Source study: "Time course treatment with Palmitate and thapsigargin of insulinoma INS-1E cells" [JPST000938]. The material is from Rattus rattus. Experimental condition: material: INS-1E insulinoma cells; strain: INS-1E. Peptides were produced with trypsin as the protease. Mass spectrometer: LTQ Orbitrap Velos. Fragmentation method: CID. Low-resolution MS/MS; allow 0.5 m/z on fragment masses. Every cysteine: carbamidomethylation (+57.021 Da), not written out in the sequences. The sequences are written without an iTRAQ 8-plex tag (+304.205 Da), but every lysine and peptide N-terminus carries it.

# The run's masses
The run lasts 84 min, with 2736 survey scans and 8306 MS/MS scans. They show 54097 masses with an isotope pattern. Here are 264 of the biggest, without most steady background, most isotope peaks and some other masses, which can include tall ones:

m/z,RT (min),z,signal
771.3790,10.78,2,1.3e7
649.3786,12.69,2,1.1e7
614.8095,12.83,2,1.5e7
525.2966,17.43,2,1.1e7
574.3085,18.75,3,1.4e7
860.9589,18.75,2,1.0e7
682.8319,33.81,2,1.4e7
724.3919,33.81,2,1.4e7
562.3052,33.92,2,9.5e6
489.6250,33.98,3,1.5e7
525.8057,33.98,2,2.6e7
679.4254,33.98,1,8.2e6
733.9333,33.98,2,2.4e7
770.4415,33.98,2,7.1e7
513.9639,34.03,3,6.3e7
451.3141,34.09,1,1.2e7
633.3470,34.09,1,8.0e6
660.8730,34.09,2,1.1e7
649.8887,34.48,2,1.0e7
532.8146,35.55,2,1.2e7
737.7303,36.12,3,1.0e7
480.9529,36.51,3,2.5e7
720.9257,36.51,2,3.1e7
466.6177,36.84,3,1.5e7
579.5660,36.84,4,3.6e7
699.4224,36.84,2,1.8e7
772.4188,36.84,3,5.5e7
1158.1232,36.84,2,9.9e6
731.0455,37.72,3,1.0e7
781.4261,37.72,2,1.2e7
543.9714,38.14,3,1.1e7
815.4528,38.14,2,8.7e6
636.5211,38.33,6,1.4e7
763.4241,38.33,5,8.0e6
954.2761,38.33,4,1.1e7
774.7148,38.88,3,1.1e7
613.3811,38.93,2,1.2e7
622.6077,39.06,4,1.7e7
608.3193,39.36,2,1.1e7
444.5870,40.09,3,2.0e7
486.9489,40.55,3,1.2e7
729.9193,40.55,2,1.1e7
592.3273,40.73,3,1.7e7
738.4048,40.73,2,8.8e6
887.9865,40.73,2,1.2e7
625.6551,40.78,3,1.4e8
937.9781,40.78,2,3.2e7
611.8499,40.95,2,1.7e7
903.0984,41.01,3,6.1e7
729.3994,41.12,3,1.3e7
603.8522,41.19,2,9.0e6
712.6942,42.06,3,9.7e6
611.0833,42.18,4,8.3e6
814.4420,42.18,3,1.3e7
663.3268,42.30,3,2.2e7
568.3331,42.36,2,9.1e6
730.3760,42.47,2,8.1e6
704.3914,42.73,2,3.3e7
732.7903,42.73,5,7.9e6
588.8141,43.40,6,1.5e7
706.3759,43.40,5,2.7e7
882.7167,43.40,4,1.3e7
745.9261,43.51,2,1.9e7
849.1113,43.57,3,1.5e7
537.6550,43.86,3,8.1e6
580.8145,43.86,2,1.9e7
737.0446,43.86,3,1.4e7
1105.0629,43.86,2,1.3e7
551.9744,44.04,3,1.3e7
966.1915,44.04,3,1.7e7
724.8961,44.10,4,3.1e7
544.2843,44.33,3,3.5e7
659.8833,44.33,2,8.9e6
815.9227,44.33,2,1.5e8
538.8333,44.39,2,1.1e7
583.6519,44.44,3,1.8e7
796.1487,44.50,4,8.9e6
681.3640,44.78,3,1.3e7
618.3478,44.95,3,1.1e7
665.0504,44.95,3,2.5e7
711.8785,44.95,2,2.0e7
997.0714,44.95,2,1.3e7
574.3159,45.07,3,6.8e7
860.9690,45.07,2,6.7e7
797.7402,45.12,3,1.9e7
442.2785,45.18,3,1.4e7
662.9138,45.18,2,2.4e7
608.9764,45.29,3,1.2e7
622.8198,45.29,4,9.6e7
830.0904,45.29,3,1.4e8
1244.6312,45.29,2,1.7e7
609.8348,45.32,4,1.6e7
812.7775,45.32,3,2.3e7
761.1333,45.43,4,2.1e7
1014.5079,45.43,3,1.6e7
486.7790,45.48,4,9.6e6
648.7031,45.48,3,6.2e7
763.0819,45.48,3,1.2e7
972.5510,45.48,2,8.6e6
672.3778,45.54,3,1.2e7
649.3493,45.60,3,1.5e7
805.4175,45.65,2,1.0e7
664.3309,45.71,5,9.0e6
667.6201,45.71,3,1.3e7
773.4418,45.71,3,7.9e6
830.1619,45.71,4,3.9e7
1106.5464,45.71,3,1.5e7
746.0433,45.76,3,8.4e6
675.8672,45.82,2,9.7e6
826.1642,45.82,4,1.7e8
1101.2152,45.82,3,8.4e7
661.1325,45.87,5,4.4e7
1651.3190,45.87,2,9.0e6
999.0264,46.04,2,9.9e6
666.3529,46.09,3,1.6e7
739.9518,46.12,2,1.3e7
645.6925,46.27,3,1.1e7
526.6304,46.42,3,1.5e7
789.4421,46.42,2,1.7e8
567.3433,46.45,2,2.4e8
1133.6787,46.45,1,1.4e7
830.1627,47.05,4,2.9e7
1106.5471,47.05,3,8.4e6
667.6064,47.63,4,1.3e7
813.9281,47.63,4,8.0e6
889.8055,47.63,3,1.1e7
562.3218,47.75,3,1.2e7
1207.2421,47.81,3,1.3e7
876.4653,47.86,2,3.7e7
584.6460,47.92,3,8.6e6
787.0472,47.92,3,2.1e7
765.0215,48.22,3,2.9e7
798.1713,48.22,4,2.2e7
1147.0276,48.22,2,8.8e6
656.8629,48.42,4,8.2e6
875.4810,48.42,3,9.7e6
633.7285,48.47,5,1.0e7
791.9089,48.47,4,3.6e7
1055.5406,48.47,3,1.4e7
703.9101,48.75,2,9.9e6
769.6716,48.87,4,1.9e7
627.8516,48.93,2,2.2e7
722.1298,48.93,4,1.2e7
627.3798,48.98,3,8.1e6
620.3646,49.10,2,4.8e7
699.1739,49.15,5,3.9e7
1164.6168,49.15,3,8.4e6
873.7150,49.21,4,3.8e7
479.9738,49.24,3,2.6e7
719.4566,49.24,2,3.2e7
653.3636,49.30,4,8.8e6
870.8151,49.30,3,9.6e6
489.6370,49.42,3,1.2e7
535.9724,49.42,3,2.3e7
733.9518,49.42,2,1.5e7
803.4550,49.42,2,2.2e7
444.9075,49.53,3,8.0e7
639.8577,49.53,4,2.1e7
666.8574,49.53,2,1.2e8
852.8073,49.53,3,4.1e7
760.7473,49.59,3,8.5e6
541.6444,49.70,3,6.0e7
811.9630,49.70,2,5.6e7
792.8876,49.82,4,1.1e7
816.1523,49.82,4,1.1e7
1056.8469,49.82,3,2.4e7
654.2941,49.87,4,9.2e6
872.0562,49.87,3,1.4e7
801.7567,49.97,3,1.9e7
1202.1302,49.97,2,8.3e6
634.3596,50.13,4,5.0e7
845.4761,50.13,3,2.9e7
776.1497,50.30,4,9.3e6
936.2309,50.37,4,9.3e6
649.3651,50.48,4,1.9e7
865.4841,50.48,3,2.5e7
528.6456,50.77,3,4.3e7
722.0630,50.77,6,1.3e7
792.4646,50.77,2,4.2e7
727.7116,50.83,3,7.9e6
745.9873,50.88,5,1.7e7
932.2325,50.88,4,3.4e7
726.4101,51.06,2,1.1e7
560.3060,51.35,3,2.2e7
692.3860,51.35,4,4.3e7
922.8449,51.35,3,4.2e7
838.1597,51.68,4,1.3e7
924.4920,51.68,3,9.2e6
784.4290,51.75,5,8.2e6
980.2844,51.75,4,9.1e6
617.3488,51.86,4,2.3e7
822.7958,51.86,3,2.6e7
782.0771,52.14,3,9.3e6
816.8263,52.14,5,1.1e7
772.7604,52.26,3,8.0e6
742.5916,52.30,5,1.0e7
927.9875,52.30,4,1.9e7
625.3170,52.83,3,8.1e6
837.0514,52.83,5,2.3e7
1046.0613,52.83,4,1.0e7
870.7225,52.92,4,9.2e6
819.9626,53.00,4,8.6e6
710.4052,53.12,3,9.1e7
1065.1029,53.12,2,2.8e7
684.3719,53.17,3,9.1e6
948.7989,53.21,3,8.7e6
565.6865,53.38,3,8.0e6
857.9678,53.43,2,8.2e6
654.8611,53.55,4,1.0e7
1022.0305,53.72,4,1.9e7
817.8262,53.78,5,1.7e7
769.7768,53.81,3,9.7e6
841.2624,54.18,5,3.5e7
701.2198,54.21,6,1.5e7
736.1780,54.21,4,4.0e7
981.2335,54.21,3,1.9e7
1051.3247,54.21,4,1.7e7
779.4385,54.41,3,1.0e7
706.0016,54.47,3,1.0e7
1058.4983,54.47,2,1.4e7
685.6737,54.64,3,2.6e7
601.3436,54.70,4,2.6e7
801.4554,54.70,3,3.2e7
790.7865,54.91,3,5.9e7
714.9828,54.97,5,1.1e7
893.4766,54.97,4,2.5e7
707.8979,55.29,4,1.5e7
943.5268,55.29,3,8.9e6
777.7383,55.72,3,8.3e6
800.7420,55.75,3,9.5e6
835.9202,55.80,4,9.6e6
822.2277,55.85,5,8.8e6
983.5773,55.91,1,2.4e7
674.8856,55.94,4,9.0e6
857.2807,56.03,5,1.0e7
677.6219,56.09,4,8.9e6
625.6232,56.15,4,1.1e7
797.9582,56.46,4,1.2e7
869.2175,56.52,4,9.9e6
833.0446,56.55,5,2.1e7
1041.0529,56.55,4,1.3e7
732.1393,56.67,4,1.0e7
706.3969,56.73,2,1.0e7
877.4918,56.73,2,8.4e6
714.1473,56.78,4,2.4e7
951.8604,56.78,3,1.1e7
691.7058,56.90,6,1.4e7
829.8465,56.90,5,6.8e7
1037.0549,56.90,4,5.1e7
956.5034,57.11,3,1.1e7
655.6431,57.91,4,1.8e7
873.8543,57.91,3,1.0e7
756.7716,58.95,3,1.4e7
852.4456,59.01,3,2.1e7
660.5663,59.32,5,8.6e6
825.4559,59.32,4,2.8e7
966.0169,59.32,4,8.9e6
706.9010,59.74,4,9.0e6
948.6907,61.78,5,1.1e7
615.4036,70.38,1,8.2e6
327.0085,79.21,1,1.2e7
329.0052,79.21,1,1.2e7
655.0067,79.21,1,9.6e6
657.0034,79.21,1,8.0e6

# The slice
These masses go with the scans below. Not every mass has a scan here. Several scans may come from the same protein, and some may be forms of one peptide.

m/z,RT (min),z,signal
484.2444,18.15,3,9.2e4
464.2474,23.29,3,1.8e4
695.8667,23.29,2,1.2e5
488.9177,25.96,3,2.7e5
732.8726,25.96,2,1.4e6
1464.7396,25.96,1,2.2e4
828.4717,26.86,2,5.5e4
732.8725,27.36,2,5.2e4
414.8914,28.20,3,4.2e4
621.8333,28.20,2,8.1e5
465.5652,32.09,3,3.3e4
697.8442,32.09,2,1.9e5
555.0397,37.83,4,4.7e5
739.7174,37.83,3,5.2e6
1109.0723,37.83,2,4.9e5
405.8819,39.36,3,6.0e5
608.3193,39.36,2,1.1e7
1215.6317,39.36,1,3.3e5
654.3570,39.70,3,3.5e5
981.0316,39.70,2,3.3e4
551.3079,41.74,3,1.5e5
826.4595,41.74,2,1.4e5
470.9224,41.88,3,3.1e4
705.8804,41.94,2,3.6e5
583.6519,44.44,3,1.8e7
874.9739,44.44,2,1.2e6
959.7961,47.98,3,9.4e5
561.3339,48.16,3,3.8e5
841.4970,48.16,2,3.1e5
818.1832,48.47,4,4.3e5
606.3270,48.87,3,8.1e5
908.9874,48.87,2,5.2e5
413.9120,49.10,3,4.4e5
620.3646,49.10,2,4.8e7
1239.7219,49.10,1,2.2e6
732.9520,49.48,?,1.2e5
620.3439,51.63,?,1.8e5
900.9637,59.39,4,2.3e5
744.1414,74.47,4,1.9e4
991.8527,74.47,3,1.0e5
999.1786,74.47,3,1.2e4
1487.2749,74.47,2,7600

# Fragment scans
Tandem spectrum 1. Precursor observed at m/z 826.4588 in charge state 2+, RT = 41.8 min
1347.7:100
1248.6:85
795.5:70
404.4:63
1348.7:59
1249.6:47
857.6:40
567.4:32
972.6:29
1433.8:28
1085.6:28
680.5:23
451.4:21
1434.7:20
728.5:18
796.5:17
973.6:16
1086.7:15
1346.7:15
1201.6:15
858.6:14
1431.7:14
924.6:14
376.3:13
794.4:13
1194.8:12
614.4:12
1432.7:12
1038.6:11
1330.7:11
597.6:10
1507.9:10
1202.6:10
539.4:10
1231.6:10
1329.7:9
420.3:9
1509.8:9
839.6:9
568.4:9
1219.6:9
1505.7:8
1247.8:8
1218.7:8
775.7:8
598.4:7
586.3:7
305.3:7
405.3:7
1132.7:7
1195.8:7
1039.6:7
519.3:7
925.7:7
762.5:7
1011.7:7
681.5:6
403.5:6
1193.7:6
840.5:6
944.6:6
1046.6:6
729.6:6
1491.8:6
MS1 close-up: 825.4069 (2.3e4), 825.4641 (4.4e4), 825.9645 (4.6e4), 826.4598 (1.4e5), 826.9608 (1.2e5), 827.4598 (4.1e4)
Proposed peptide: VYLDENYK 0.99
Source protein: Inositol polyphosphate-5-phosphatase A (Inpp5a, D3ZZX1, Rattus norvegicus)
Identified fragments:
376.3  a1
404.4  b1
405.3  b1 M+1
420.3  y4-H2O(2+)
451.4  y1
539.4  a2
567.4  b2
568.4  b2 M+1
614.4  y2
680.5  b3
681.5  b3 M+1
728.5  y3
729.6  y3 M+1
795.5  b4
796.5  b4 M+1
839.6  y4-H2O
857.6  y4
858.6  y4 M+1
924.6  b5
925.7  b5 M+1
972.6  y5
973.6  y5 M+1
1038.6  b6
1039.6  b6 M+1
1085.6  y6
1086.7  y6 M+1
1201.6  b7
1202.6  b7 M+1
1231.6  y7-NH3
1248.6  y7
1249.6  y7 M+1

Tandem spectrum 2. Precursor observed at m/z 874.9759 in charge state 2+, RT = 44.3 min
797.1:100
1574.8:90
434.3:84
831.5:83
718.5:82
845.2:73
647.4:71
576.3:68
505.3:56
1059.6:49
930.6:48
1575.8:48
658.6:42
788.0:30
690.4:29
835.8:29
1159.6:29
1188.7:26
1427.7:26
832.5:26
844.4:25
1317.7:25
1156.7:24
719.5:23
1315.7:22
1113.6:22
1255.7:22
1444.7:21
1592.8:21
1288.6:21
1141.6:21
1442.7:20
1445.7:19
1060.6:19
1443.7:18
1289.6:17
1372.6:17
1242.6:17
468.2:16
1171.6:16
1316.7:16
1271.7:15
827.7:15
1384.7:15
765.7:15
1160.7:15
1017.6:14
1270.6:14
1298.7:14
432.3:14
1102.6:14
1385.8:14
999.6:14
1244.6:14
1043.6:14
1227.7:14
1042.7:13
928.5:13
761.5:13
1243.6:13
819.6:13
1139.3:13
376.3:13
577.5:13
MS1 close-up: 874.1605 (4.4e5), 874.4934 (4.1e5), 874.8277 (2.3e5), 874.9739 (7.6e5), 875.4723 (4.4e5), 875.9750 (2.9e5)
Proposed peptide: EAAAALVEEETRR 0.99
Source protein: Pre-mRNA-splicing factor SPF27 (Bcas2, F7F5E6, Rattus norvegicus)
Identified fragments:
432.3  y3
434.3  b1
505.3  b2
576.3  b3
577.5  b3 M+1
647.4  b4
658.6  y12(2+)
690.4  y5
718.5  b5
719.5  b5 M+1
788.0  b12(2+)
819.6  y6
831.5  b6
832.5  b6 M+1
930.6  b7
1059.6  b8
1060.6  b8 M+1
1102.6  y9
1188.7  b9
1227.7  y11-NH3
1244.6  y11
1298.7  y12-NH3
1315.7  y12
1316.7  y12 M+1
1317.7  b10
1574.8  b12
1575.8  b12 M+1

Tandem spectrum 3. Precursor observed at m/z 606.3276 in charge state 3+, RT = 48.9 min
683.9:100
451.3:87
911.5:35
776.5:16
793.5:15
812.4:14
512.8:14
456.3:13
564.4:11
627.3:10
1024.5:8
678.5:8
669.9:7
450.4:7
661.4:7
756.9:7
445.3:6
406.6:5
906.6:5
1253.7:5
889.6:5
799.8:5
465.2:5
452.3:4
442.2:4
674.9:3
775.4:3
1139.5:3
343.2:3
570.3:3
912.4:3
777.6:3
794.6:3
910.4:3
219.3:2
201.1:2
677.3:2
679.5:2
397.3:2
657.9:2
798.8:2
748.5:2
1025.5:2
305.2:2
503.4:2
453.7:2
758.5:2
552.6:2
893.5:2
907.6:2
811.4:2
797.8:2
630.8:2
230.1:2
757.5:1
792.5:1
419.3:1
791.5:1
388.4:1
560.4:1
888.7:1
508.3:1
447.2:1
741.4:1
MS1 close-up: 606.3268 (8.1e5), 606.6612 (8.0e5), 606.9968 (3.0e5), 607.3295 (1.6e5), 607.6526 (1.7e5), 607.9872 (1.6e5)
Proposed peptide: CW(+31.99)EVIDNIK 0.90
Source protein: Fibronectin type III and SPRY domain containing 1-like (Fsd1l, A0A0G2JZ60, Rattus norvegicus)
Identified fragments:
397.3  y4(2+)
451.3  y1
452.3  y1 M+1
456.3  b4(2+)
465.2  b1
512.8  b5(2+)
564.4  y2
570.3  b6(2+)
627.3  b7(2+)
661.4  y3-NH3
674.9  b8-H2O(2+)
678.5  y3
679.5  y3 M+1
683.9  b8(2+)
776.5  y4-NH3
777.6  y4-NH3 M+1
793.5  y4
794.6  y4 M+1
812.4  b3
889.6  y5-NH3
906.6  y5
907.6  y5 M+1
911.5  b4
912.4  b4 M+1
1024.5  b5
1025.5  b5 M+1
1139.5  b6
1253.7  b7

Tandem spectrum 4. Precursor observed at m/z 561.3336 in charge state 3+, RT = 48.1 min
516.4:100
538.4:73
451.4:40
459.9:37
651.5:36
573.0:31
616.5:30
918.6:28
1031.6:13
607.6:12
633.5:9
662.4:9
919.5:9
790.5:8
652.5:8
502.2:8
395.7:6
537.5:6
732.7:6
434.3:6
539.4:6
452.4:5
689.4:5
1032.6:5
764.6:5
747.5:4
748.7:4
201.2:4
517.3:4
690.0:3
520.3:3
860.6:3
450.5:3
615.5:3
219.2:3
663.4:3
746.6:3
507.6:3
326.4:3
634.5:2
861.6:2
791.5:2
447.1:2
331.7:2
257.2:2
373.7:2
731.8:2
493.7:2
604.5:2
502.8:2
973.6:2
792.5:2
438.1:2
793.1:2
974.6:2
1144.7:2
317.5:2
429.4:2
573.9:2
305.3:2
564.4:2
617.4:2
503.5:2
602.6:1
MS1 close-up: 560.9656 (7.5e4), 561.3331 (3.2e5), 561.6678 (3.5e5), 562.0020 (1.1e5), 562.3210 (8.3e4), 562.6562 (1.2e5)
Proposed peptide: EEVQQLLSK 0.99
Source protein: Spectrin repeat containing nuclear envelope protein 1 (Syne1, A0ABK0LEP2, Rattus norvegicus)
Identified fragments:
326.4  y3(2+)
395.7  b4(2+)
447.1  y5(2+)
451.4  y1
452.4  y1 M+1
459.9  b5(2+)
516.4  b6(2+)
520.3  y2-H2O
538.4  y2
539.4  y2 M+1
573.0  b7(2+)
607.6  b8-H2O(2+)
616.5  b8(2+)
633.5  y3-H2O
651.5  y3
652.5  y3 M+1
662.4  b3
663.4  b3 M+1
746.6  y4-H2O
747.5  y4-NH3
764.6  y4
790.5  b4
791.5  b4 M+1
918.6  b5
919.5  b5 M+1
1031.6  b6
1032.6  b6 M+1
1144.7  b7

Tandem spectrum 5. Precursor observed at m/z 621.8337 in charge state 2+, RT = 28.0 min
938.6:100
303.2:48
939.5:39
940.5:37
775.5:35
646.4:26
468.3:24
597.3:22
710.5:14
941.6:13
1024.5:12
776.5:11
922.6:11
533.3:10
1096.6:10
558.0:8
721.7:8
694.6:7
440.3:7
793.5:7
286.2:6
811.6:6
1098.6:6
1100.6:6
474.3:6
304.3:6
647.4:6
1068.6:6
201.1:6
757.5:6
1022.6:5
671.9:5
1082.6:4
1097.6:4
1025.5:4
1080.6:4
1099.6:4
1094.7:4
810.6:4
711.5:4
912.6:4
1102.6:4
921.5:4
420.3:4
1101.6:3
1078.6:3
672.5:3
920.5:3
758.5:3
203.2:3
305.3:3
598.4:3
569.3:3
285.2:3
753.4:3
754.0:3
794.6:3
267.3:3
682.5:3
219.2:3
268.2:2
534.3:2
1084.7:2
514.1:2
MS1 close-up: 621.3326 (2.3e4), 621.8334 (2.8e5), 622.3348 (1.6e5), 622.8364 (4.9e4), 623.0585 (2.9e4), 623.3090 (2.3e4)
Proposed peptide: YEITEQR 0.99
Source protein: Large ribosomal subunit protein eL6 (Rpl6, P21533, Rattus norvegicus)
Identified fragments:
267.3  y4(2+)
285.2  y2-H2O
286.2  y2-NH3
303.2  y2
440.3  a1
468.3  b1
533.3  y4
534.3  y4 M+1
569.3  a2
597.3  b2
598.4  b2 M+1
646.4  y5
647.4  y5 M+1
682.5  a3
710.5  b3
711.5  b3 M+1
757.5  y6-H2O
775.5  y6
776.5  y6 M+1
793.5  b4-H2O
794.6  b4-H2O M+1
811.6  b4
922.6  b5-H2O
1068.6  b6

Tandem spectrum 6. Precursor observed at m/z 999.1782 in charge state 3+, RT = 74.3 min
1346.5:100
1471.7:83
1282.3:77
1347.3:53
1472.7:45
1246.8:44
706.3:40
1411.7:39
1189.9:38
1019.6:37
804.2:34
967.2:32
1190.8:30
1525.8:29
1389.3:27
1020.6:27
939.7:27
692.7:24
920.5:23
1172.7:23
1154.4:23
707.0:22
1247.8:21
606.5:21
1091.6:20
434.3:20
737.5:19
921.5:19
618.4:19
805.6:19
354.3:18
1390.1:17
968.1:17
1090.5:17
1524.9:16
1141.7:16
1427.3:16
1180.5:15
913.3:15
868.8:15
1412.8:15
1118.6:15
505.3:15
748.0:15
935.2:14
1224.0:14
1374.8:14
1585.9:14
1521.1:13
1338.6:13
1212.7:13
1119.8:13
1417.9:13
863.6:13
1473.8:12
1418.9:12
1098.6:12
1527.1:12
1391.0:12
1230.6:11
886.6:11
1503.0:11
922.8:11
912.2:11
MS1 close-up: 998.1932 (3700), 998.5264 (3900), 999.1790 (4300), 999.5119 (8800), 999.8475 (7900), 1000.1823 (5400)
Proposed peptide: EALAQCVLAEIPQQVVGYFNTYR and a sodium ion in place of a proton (+21.982 Da), position not fixed by the fragments 0.90
Source protein: Copine 3 (Cpne3, D3ZLA3, Rattus norvegicus)
Identified fragments:
434.3  b1
505.3  b2
618.4  b3
863.6  y6
868.8  y14(2+)
920.5  y7
939.7  b14(2+)
1019.6  y8
1020.6  y8 M+1
1090.5  y18(2+)
1118.6  y9
1154.4  y19(2+)
1172.7  b8-NH3
1189.9  y20(2+) or b8
1246.8  y10
1247.8  y10 M+1
1374.8  y11
1411.7  b10 or b22(2+)
1471.7  y12
1472.7  y12 M+1
1524.9  b11

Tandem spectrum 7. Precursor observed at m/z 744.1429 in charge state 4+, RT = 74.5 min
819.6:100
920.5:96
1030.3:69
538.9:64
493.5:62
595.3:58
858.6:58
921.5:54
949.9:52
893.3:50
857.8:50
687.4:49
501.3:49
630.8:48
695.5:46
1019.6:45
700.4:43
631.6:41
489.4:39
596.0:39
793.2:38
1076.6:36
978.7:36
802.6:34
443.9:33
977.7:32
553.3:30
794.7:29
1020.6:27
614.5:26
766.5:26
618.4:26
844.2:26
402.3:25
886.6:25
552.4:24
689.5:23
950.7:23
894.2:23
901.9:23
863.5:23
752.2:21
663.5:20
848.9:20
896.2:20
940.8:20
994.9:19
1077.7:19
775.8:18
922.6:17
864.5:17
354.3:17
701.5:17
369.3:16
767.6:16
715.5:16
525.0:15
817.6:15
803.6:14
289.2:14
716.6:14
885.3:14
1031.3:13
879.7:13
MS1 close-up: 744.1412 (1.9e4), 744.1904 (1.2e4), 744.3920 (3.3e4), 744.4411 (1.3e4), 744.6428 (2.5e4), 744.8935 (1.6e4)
Compared with scan 6, the neutral mass is about 21.97 Da lighter. Shared peaks include that scan's b3, y6, y7 and y8. Shifted by that mass, divided by the ion's charge: that scan's y14(2+) to 857.8.
Proposed peptide: EALAQCVLAEIPQQVVGYFNTYR 0.99
Source protein: Copine 3 (Cpne3, D3ZLA3, Rattus norvegicus)
Identified fragments:
553.3  y4
618.4  b3
689.5  b4
700.4  y5
701.5  y5 M+1
752.2  b11(2+)
793.2  y13(2+)
817.6  b5
857.8  y14(2+)
863.5  y6
893.3  y15(2+)
920.5  y7
921.5  y7 M+1
949.9  y16(2+)
977.7  b6 or b15(2+)
1019.6  y8
1020.6  y8 M+1
1076.6  b7
1077.7  b7 M+1

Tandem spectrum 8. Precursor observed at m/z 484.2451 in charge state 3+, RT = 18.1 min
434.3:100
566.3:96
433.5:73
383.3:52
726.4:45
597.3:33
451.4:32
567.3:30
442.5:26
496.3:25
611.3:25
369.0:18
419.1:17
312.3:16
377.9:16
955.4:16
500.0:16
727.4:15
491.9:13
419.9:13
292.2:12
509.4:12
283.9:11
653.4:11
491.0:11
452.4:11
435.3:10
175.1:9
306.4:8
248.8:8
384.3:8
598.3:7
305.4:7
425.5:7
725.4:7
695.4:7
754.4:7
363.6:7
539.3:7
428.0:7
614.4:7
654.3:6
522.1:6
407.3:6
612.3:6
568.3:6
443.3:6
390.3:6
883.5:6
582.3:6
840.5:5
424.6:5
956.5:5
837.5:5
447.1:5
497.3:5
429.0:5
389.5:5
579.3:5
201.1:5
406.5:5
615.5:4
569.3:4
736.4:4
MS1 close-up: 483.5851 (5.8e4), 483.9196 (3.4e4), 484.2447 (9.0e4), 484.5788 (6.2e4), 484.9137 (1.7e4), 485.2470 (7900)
Proposed peptide: EYQDDLAHR 0.99
Source protein: RanBP-type and C3HC4-type zinc finger-containing protein 1 (Rbck1, Q62921, Rattus norvegicus)
Identified fragments:
175.1  y1
248.8  y4(2+)
306.4  y5(2+)
312.3  y2
383.3  y3
384.3  y3 M+1
434.3  b1
435.3  b1 M+1
496.3  y4
497.3  y4 M+1
509.4  y8(2+)
579.3  b2-H2O
597.3  b2
598.3  b2 M+1
611.3  y5
612.3  y5 M+1
725.4  b3
726.4  y6
727.4  y6 M+1
840.5  b4
955.4  b5
956.5  b5 M+1

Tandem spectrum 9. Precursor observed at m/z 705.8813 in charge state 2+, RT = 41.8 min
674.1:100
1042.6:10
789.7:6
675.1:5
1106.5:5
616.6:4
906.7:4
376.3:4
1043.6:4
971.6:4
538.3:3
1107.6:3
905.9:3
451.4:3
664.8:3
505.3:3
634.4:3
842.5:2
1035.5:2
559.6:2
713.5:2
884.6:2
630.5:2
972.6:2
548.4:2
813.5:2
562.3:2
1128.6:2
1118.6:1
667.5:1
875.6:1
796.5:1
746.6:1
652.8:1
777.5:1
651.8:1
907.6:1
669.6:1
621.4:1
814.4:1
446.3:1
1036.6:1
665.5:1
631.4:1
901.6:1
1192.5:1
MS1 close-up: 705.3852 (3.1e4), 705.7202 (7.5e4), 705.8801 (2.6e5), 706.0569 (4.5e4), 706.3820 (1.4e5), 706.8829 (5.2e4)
Proposed peptide: AEEM(+15.99)ALSLAR 0.90
Source protein: RanBP-type and C3HC4-type zinc finger-containing protein 1 (Rbck1, Q62921, Rattus norvegicus)
Identified fragments:
376.3  b1
505.3  b2
559.6  y5
616.6  b3-H2O
634.4  b3
906.7  y8
907.6  y8 M+1
1035.5  y9
1036.6  y9 M+1

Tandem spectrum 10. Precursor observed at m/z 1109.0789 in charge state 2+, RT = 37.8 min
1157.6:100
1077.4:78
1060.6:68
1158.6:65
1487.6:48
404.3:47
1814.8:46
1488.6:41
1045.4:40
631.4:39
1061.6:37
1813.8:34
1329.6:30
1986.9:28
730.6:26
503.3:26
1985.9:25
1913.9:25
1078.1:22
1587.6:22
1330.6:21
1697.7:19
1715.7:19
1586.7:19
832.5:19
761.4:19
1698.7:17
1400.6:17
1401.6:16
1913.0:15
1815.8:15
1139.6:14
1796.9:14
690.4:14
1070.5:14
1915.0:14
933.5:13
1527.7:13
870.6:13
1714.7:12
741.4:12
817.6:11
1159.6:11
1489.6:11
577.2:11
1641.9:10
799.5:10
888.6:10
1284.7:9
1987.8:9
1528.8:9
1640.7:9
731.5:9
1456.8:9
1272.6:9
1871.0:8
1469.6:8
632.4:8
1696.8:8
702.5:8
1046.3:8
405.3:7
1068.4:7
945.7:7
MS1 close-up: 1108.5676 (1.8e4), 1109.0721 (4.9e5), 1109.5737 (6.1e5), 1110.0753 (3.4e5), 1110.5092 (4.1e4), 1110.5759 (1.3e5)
Proposed peptide: VVQVSAGDSHTAALTEDGR 0.90
Source protein: Regulator of chromosome condensation 1 (Rcc1, A0A8I6AEW5, Rattus norvegicus)
Identified fragments:
404.3  b1
405.3  b1 M+1
503.3  b2
577.2  y5
631.4  b3
632.4  b3 M+1
690.4  y6
702.5  a4
730.6  b4
731.5  b4 M+1
761.4  y7
799.5  b5-H2O
817.6  b5
832.5  y8
870.6  b6-H2O
888.6  b6
933.5  y9
945.7  b7
1060.6  b8
1061.6  b8 M+1
1070.5  y10
1139.6  y11-H2O
1157.6  y11
1158.6  y11 M+1
1272.6  y12
1284.7  b10
1329.6  y13
1330.6  y13 M+1
1400.6  y14
1401.6  y14 M+1
1456.8  b12
1469.6  y15-H2O
1487.6  y15
1488.6  y15 M+1
1527.7  b13
1528.8  b13 M+1
1586.7  y16
1587.6  y16 M+1
1640.7  b14
1641.9  b14 M+1
1696.8  y17-H2O
1697.7  y17-NH3
1698.7  y17-NH3 M+1
1714.7  y17
1796.9  y18-NH3
1813.8  y18
1814.8  y18 M+1
1871.0  b16
1985.9  b17
1986.9  b17 M+1

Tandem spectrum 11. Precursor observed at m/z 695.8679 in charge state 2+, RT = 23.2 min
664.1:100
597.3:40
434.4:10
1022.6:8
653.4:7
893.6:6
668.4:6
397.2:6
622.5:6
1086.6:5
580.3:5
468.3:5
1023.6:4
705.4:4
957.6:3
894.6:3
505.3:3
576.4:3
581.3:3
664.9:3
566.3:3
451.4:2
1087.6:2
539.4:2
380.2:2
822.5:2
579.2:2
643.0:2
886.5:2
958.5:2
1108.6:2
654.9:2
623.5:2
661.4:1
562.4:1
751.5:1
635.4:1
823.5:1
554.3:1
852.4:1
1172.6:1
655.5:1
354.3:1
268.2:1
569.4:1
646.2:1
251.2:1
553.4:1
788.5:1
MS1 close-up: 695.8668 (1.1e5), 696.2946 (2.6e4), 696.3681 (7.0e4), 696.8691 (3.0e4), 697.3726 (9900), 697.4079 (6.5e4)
Proposed peptide: EAAEM(+15.99)PLGPR 0.90
Source protein: Spectrin repeat containing nuclear envelope protein 1 (Syne1, A0ABK0LEP2, Rattus norvegicus)
Identified fragments:
434.4  b1
505.3  b2
539.4  y5
576.4  b3
668.4  y6-H2O
705.4  b4
852.4  b5
957.6  y9
958.5  y9 M+1

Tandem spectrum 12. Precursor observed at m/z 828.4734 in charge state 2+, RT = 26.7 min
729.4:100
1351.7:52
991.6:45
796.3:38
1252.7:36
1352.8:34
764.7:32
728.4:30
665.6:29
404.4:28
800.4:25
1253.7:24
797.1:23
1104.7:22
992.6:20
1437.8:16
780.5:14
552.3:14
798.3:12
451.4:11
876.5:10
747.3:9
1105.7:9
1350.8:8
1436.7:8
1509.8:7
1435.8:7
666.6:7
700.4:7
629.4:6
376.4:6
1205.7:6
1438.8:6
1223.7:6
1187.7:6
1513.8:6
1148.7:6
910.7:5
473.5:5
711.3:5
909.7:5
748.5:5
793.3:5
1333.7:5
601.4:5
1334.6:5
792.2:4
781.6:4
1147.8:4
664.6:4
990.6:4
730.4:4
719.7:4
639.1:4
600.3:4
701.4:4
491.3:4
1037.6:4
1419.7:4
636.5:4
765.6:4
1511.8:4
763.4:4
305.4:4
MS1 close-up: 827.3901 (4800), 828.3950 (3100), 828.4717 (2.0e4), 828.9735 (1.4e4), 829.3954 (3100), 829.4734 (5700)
Proposed peptide: VSQQEDITK 0.99
Source protein: Inositol monophosphatase 1 (Impa1, P97697, Rattus norvegicus)
Identified fragments:
376.4  a1
404.4  b1
451.4  y1
473.5  b2-H2O
491.3  b2
552.3  y2
601.4  b3-H2O
665.6  y3
666.6  y3 M+1
729.4  b4-H2O
747.3  b4
748.5  b4 M+1
763.4  y4-NH3
780.5  y4
781.6  y4 M+1
876.5  b5
909.7  y5
991.6  b6
992.6  b6 M+1
1037.6  y6
1104.7  b7
1105.7  b7 M+1
1147.8  y7-H2O
1148.7  y7-NH3
1187.7  b8-H2O
1205.7  b8
1252.7  y8
1253.7  y8 M+1

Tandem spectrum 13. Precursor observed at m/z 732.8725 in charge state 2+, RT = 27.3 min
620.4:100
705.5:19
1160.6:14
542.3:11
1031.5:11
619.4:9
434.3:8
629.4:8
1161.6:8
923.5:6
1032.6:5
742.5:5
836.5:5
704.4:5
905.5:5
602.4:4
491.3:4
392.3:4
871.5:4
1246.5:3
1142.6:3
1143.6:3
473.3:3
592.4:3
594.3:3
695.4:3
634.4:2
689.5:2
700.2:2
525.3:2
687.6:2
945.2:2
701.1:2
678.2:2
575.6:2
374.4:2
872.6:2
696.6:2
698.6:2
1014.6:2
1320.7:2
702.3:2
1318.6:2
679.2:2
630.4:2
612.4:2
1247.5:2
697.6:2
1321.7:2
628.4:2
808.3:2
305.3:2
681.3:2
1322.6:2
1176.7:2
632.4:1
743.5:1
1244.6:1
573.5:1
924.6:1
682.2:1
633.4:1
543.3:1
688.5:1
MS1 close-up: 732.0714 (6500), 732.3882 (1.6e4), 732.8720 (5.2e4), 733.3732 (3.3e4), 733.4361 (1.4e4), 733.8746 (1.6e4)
Proposed peptide: ECELSPGVNR 0.99
Source protein: Arsenite-resistance protein 2 (Srrt, A0A8I6AM26, Rattus norvegicus)
Identified fragments:
434.3  b1
525.3  y5-NH3
542.3  y5
543.3  y5 M+1
594.3  b2
629.4  y6
630.4  y6 M+1
695.4  a3
705.5  b3-H2O
742.5  y7
743.5  y7 M+1
836.5  b4
871.5  y8
872.6  y8 M+1
905.5  b5-H2O
923.5  b5
924.6  b5 M+1
1031.5  y9
1032.6  y9 M+1

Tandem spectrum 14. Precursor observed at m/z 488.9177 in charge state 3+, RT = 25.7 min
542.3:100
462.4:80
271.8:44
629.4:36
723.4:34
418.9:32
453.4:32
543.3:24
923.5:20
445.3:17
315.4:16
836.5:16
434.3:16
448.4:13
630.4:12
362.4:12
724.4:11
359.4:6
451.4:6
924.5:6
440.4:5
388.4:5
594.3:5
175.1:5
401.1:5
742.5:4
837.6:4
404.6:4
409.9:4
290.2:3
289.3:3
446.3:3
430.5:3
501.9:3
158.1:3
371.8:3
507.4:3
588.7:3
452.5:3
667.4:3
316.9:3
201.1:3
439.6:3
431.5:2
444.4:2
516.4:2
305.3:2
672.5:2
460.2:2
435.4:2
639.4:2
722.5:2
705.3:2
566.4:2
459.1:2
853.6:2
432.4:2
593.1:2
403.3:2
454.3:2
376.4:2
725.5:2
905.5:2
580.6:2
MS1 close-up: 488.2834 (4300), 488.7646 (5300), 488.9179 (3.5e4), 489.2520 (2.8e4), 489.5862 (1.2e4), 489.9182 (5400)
The same neutral mass as scan 13, in a different charge state, but 2 min earlier. The peaks in common include scan 13's b1, b2, b4, b5, y5, y6 and y7.
Proposed peptide: ECELSPGVNR 0.99
Source protein: Arsenite-resistance protein 2 (Srrt, A0A8I6AM26, Rattus norvegicus)
Identified fragments:
158.1  y1-NH3
175.1  y1
271.8  y5(2+)
289.3  y2
315.4  y6(2+)
362.4  b3(2+)
371.8  y7(2+)
388.4  y3
418.9  b4(2+)
434.3  b1
435.4  b1 M+1
445.3  y4
446.3  y4 M+1
453.4  b5-H2O(2+)
462.4  b5(2+)
516.4  y9(2+)
542.3  y5
543.3  y5 M+1
594.3  b2
629.4  y6
630.4  y6 M+1
705.3  b3-H2O
723.4  b3
724.4  b3 M+1
742.5  y7
836.5  b4
837.6  b4 M+1
923.5  b5
924.5  b5 M+1

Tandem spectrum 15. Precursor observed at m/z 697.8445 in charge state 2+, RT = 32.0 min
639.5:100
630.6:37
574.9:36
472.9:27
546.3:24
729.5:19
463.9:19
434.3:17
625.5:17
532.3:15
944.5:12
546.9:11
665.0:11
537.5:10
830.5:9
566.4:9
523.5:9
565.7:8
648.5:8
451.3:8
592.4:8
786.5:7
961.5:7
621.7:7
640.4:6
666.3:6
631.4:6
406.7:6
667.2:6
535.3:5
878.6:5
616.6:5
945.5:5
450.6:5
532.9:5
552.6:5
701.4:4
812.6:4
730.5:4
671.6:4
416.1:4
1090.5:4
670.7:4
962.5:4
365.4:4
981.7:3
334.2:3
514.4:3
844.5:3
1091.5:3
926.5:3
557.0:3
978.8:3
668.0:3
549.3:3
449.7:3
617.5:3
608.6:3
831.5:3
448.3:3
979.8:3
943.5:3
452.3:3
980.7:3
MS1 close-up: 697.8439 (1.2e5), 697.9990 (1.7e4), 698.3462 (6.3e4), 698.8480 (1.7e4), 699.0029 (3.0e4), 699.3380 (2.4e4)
Proposed peptide: ETGHTNFGEV 0.99
Source protein: Ubiquitin thioesterase OTU1 (Yod1, Q32Q05, Rattus norvegicus)
Identified fragments:
434.3  b1
451.3  y4
452.3  y4 M+1
535.3  b2
546.3  b7(2+)
574.9  b8(2+)
592.4  b3
630.6  b9-H2O(2+)
639.5  b9(2+)
701.4  a4
729.5  b4
730.5  b4 M+1
786.5  y7-NH3
812.6  b5-H2O
830.5  b5
831.5  b5 M+1
926.5  b6-H2O
943.5  y9-H2O
944.5  b6
945.5  b6 M+1
961.5  y9
962.5  y9 M+1

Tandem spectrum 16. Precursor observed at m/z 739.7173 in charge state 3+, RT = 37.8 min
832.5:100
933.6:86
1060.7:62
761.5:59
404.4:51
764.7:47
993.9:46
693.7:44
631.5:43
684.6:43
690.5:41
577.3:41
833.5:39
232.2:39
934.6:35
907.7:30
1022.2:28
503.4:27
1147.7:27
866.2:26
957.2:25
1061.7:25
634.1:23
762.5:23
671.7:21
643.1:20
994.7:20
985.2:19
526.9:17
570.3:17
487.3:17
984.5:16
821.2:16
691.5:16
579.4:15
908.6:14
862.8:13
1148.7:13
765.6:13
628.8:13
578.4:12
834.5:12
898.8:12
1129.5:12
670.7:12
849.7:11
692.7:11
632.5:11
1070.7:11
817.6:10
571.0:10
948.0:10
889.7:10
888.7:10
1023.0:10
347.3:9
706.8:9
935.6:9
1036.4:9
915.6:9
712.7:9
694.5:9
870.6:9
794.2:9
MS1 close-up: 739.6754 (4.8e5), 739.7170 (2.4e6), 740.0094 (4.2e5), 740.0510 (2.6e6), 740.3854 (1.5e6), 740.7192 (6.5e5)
The same neutral mass as scan 10, in a different charge state and at about the same time. The peaks in common include that scan's b6, b8, y5, y6, y7, y8, y9 and y10.
Proposed peptide: VVQVSAGDSHTAALTEDGR 0.99
Source protein: Regulator of chromosome condensation 1 (Rcc1, A0A8I6AEW5, Rattus norvegicus)
Identified fragments:
232.2  y2
347.3  y3
404.4  b1
503.4  b2
577.3  y5
578.4  y5 M+1
579.4  y11(2+)
631.5  b3
632.5  b3 M+1
634.1  b10-H2O(2+)
643.1  b10(2+)
684.6  b11-H2O(2+)
690.5  y6
691.5  y6 M+1
693.7  b11(2+)
761.5  y7
762.5  y7 M+1
764.7  b13(2+)
794.2  y16(2+)
817.6  b5
821.2  b14(2+)
832.5  y8
833.5  y8 M+1
870.6  b6-H2O
888.7  b6
907.7  y18(2+)
933.6  y9
934.6  y9 M+1
993.9  b17(2+)
1022.2  b18(2+)
1060.7  b8
1061.7  b8 M+1
1070.7  y10
1147.7  b9
1148.7  b9 M+1

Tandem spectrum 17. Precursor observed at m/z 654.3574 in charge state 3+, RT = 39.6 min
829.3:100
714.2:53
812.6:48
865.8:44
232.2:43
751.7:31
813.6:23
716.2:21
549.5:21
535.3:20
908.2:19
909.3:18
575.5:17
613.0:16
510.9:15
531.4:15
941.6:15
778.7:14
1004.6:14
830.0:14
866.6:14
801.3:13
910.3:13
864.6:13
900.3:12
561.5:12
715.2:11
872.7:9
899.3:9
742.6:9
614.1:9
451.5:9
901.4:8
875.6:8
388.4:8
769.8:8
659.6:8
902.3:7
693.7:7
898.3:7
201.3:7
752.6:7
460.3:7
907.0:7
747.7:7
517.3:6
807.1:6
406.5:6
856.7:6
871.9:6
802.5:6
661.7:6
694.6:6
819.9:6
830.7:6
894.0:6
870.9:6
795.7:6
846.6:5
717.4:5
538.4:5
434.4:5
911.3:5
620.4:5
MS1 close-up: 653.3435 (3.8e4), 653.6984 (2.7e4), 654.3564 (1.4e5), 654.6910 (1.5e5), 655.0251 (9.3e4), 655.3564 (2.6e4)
Proposed peptide: TELSEREPALAVEGR 0.99
Source protein: Peptidylprolyl isomerase domain and WD repeat-containing protein 1 (Ppwd1, A6I5F6, Rattus norvegicus)
Identified fragments:
232.2  y2
460.3  y4
510.9  b6(2+)
517.3  b2-H2O
531.4  y5
535.3  b2
549.5  y10(2+)
575.5  b7(2+)
620.4  a3
659.6  b9(2+)
714.2  y13(2+)
716.2  b10(2+)
742.6  b11-H2O(2+)
751.7  b11(2+)
778.7  y14(2+)
801.3  b12(2+)
812.6  y8
813.6  y8 M+1
846.6  b5-H2O
856.7  b13-H2O(2+)
864.6  b5
865.8  b13(2+)
894.0  b14(2+)
941.6  y9

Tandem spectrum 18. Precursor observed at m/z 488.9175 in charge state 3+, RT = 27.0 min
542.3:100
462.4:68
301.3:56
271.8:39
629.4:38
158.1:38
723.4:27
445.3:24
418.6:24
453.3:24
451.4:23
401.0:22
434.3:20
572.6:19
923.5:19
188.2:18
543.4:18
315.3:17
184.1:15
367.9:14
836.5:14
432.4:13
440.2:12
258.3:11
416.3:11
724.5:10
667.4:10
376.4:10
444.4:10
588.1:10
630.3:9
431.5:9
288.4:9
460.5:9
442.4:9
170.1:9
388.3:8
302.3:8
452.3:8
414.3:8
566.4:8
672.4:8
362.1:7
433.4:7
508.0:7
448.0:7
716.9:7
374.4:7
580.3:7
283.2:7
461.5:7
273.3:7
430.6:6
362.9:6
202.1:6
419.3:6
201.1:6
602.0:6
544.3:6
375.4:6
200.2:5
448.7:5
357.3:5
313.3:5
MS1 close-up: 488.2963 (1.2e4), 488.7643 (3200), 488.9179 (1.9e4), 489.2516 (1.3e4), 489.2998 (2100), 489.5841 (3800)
Same neutral mass as scan 13, at another charge and at about the same time. The peaks in common include that scan's b1, b4, b5, y5 and y6.
Proposed peptide: ECELSPGVNR 0.99
Source protein: Arsenite-resistance protein 2 (Srrt, A0A8I6AM26, Rattus norvegicus)
Identified fragments:
158.1  y1-NH3
271.8  y5(2+)
315.3  y6(2+)
388.3  y3
434.3  b1
445.3  y4
453.3  b5-H2O(2+)
462.4  b5(2+)
542.3  y5
543.4  y5 M+1
566.4  a2
629.4  y6
630.3  y6 M+1
723.4  b3
724.5  b3 M+1
836.5  b4
923.5  b5

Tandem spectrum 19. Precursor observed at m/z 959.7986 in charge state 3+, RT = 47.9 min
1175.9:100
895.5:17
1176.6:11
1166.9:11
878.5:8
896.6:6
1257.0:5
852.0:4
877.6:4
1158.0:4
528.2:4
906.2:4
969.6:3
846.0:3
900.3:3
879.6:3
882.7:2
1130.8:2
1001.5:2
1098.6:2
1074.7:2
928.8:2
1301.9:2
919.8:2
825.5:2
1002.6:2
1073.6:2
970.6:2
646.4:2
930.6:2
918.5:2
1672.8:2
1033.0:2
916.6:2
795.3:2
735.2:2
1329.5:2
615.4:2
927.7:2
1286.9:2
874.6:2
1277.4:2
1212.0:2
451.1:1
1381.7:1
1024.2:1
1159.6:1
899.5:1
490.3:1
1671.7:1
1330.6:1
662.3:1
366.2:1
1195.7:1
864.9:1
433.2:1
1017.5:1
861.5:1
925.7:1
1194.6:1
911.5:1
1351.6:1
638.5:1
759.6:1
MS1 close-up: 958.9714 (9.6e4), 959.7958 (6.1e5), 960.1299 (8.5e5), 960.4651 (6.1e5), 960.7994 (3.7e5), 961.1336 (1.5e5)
Proposed peptide: no peptide assigned

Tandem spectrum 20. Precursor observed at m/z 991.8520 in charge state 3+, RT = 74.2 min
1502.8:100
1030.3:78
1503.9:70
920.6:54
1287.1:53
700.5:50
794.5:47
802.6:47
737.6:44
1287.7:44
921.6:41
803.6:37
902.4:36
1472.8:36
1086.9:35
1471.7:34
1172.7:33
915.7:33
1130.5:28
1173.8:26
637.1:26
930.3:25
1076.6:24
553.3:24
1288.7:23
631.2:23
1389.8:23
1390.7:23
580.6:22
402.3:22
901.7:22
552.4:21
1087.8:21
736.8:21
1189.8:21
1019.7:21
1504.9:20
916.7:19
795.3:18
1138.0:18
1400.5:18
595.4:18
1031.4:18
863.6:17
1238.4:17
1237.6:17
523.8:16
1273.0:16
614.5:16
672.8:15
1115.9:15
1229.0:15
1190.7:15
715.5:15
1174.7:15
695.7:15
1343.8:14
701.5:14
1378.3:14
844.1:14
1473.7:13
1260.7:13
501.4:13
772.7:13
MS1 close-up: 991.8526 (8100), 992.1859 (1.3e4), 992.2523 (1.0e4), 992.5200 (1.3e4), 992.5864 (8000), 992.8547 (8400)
The same neutral mass as scan 7, at another charge and at about the same time. Recurring here: that scan's b7, y4, y5, y6 and y7.
Proposed peptide: EALAQCVLAEIPQQVVGYFNTYR 0.90
Source protein: Copine 3 (Cpne3, D3ZLA3, Rattus norvegicus)
Identified fragments:
553.3  y4
700.5  y5
701.5  y5 M+1
736.8  y12(2+)
863.6  y6
920.6  y7
1076.6  b7
1189.8  b8
1190.7  b8 M+1
1260.7  b9
1389.8  b10
1390.7  b10 M+1
1400.5  b22(2+)
1471.7  y12
1472.8  y12 M+1
1502.8  b11
1503.9  b11 M+1

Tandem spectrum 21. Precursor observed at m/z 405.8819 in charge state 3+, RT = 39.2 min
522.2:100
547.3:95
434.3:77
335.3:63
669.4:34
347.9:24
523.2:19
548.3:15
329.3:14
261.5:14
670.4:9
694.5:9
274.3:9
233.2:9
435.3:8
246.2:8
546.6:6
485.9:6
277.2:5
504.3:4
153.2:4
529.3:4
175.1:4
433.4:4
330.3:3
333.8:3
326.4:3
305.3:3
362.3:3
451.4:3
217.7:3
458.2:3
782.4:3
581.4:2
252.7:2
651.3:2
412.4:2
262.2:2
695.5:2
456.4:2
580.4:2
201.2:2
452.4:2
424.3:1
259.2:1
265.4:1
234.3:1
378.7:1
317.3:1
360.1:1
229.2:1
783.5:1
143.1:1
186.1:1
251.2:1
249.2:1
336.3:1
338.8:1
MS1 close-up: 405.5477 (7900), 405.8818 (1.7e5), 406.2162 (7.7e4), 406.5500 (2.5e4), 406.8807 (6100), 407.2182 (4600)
Proposed peptide: ELFEM(+15.99)AR 0.99
Source protein: 26S proteasome regulatory subunit 7 (Psmc2, Q63347, Rattus norvegicus)
Identified fragments:
175.1  y1
246.2  y2
252.7  y4-H2O(2+)
261.5  y4(2+)
274.3  b2(2+)
335.3  y5(2+)
347.9  b3(2+)
412.4  b4(2+)
434.3  b1
435.3  b1 M+1
485.9  b5(2+)
504.3  y4-H2O
522.2  y4
523.2  y4 M+1
529.3  b2-H2O
547.3  b2
548.3  b2 M+1
651.3  y5-H2O
669.4  y5
670.4  y5 M+1
694.5  b3
695.5  b3 M+1
782.4  y6
783.5  y6 M+1

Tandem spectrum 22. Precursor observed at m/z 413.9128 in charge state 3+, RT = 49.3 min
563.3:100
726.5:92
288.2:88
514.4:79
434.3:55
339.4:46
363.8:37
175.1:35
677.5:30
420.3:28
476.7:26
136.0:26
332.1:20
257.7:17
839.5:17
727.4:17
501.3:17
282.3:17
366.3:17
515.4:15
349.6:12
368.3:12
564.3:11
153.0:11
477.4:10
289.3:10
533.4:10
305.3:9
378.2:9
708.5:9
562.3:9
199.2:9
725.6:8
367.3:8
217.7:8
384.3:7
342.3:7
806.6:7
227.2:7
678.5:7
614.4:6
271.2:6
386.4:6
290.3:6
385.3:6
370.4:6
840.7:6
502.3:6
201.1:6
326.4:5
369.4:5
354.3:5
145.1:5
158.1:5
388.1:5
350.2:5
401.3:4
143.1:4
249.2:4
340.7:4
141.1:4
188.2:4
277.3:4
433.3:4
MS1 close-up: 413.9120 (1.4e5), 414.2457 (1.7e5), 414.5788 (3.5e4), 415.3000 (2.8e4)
Proposed peptide: EEYLLLR 0.99
Source protein: IQ motif containing GTPase activating protein 1 (Iqgap1, A0A8I6AJK7, Rattus norvegicus)
Identified fragments:
136.0  Y immonium
158.1  y1-NH3
175.1  y1
201.1  y3(2+)
257.7  y4(2+)
271.2  y2-NH3
282.3  b2(2+)
288.2  y2
339.4  y5(2+)
363.8  b3(2+)
384.3  y3-NH3
401.3  y3
420.3  b4(2+)
434.3  b1
476.7  b5(2+)
514.4  y4
515.4  y4 M+1
533.4  b6(2+)
563.3  b2
564.3  b2 M+1
677.5  y5
678.5  y5 M+1
726.5  b3
727.4  b3 M+1
806.6  y6
839.5  b4

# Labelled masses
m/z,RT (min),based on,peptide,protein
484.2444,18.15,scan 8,EYQDDLAHR,Rbck1
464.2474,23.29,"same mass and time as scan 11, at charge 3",EAAEM(+15.99)PLGPR,Syne1
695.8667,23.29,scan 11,EAAEM(+15.99)PLGPR,Syne1
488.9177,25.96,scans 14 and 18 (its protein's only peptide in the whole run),ECELSPGVNR,Srrt (rests on one peptide)
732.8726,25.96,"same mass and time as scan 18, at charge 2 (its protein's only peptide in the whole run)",ECELSPGVNR,Srrt (rests on one peptide)
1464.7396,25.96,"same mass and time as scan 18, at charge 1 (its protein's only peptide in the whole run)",ECELSPGVNR,Srrt (rests on one peptide)
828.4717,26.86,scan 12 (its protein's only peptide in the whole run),VSQQEDITK,Impa1 (rests on one peptide)
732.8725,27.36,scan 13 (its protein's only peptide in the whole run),ECELSPGVNR,Srrt (rests on one peptide)
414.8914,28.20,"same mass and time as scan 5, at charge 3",YEITEQR,Rpl6
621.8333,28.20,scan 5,YEITEQR,Rpl6
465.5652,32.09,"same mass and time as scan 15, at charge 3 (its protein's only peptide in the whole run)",ETGHTNFGEV,Yod1 (rests on one peptide)
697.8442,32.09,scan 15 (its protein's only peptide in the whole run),ETGHTNFGEV,Yod1 (rests on one peptide)
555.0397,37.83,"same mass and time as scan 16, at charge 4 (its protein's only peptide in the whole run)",VVQVSAGDSHTAALTEDGR,Rcc1 (rests on one peptide)
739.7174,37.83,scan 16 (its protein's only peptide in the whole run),VVQVSAGDSHTAALTEDGR,Rcc1 (rests on one peptide)
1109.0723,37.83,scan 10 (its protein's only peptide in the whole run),VVQVSAGDSHTAALTEDGR,Rcc1 (rests on one peptide)
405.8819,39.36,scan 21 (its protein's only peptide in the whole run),ELFEM(+15.99)AR,Psmc2 (rests on one peptide)
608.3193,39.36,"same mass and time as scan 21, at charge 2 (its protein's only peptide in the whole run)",ELFEM(+15.99)AR,Psmc2 (rests on one peptide)
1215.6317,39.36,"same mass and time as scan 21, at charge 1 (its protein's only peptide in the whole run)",ELFEM(+15.99)AR,Psmc2 (rests on one peptide)
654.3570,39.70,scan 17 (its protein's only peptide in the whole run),TELSEREPALAVEGR,Ppwd1 (rests on one peptide)
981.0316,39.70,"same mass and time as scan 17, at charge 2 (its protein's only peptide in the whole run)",TELSEREPALAVEGR,Ppwd1 (rests on one peptide)
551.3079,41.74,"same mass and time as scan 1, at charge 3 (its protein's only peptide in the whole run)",VYLDENYK,Inpp5a (rests on one peptide)
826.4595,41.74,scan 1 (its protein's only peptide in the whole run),VYLDENYK,Inpp5a (rests on one peptide)
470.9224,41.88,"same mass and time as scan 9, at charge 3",AEEM(+15.99)ALSLAR,Rbck1
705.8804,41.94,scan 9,AEEM(+15.99)ALSLAR,Rbck1
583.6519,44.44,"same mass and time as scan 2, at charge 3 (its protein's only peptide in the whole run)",EAAAALVEEETRR,Bcas2 (rests on one peptide)
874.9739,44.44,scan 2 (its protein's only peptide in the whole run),EAAAALVEEETRR,Bcas2 (rests on one peptide)
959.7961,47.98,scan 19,unknown,-
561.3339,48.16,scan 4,EEVQQLLSK,Syne1
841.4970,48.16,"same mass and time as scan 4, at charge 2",EEVQQLLSK,Syne1
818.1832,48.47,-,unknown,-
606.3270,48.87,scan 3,CW(+31.99)EVIDNIK,Fsd1l
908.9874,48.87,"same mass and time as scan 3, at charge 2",CW(+31.99)EVIDNIK,Fsd1l
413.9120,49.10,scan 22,EEYLLLR,Iqgap1
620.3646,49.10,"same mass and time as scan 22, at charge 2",EEYLLLR,Iqgap1
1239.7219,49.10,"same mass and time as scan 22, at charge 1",EEYLLLR,Iqgap1
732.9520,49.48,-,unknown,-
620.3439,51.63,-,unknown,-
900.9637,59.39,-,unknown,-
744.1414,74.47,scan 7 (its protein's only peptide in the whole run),EALAQCVLAEIPQQVVGYFNTYR,Cpne3 (rests on one peptide)
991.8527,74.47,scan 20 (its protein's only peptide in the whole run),EALAQCVLAEIPQQVVGYFNTYR,Cpne3 (rests on one peptide)
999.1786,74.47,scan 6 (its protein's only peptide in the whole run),EALAQCVLAEIPQQVVGYFNTYR + a sodium ion in place of a proton (+21.982 Da) (site open),Cpne3 (rests on one peptide)
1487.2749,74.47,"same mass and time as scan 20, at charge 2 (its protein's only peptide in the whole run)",EALAQCVLAEIPQQVVGYFNTYR,Cpne3 (rests on one peptide)

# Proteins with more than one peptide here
- Scans 4 and 11: 2 peptides of Spectrin repeat containing nuclear envelope protein 1 (Syne1, A0ABK0LEP2, Rattus norvegicus). These scans cover residues 1390-1399 and 6624-6632 of its 8820 residues.
- Scans 8 and 9: 2 peptides of RanBP-type and C3HC4-type zinc finger-containing protein 1 (Rbck1, Q62921, Rattus norvegicus). These scans cover residues 8-17 and 411-419 of its 508 residues.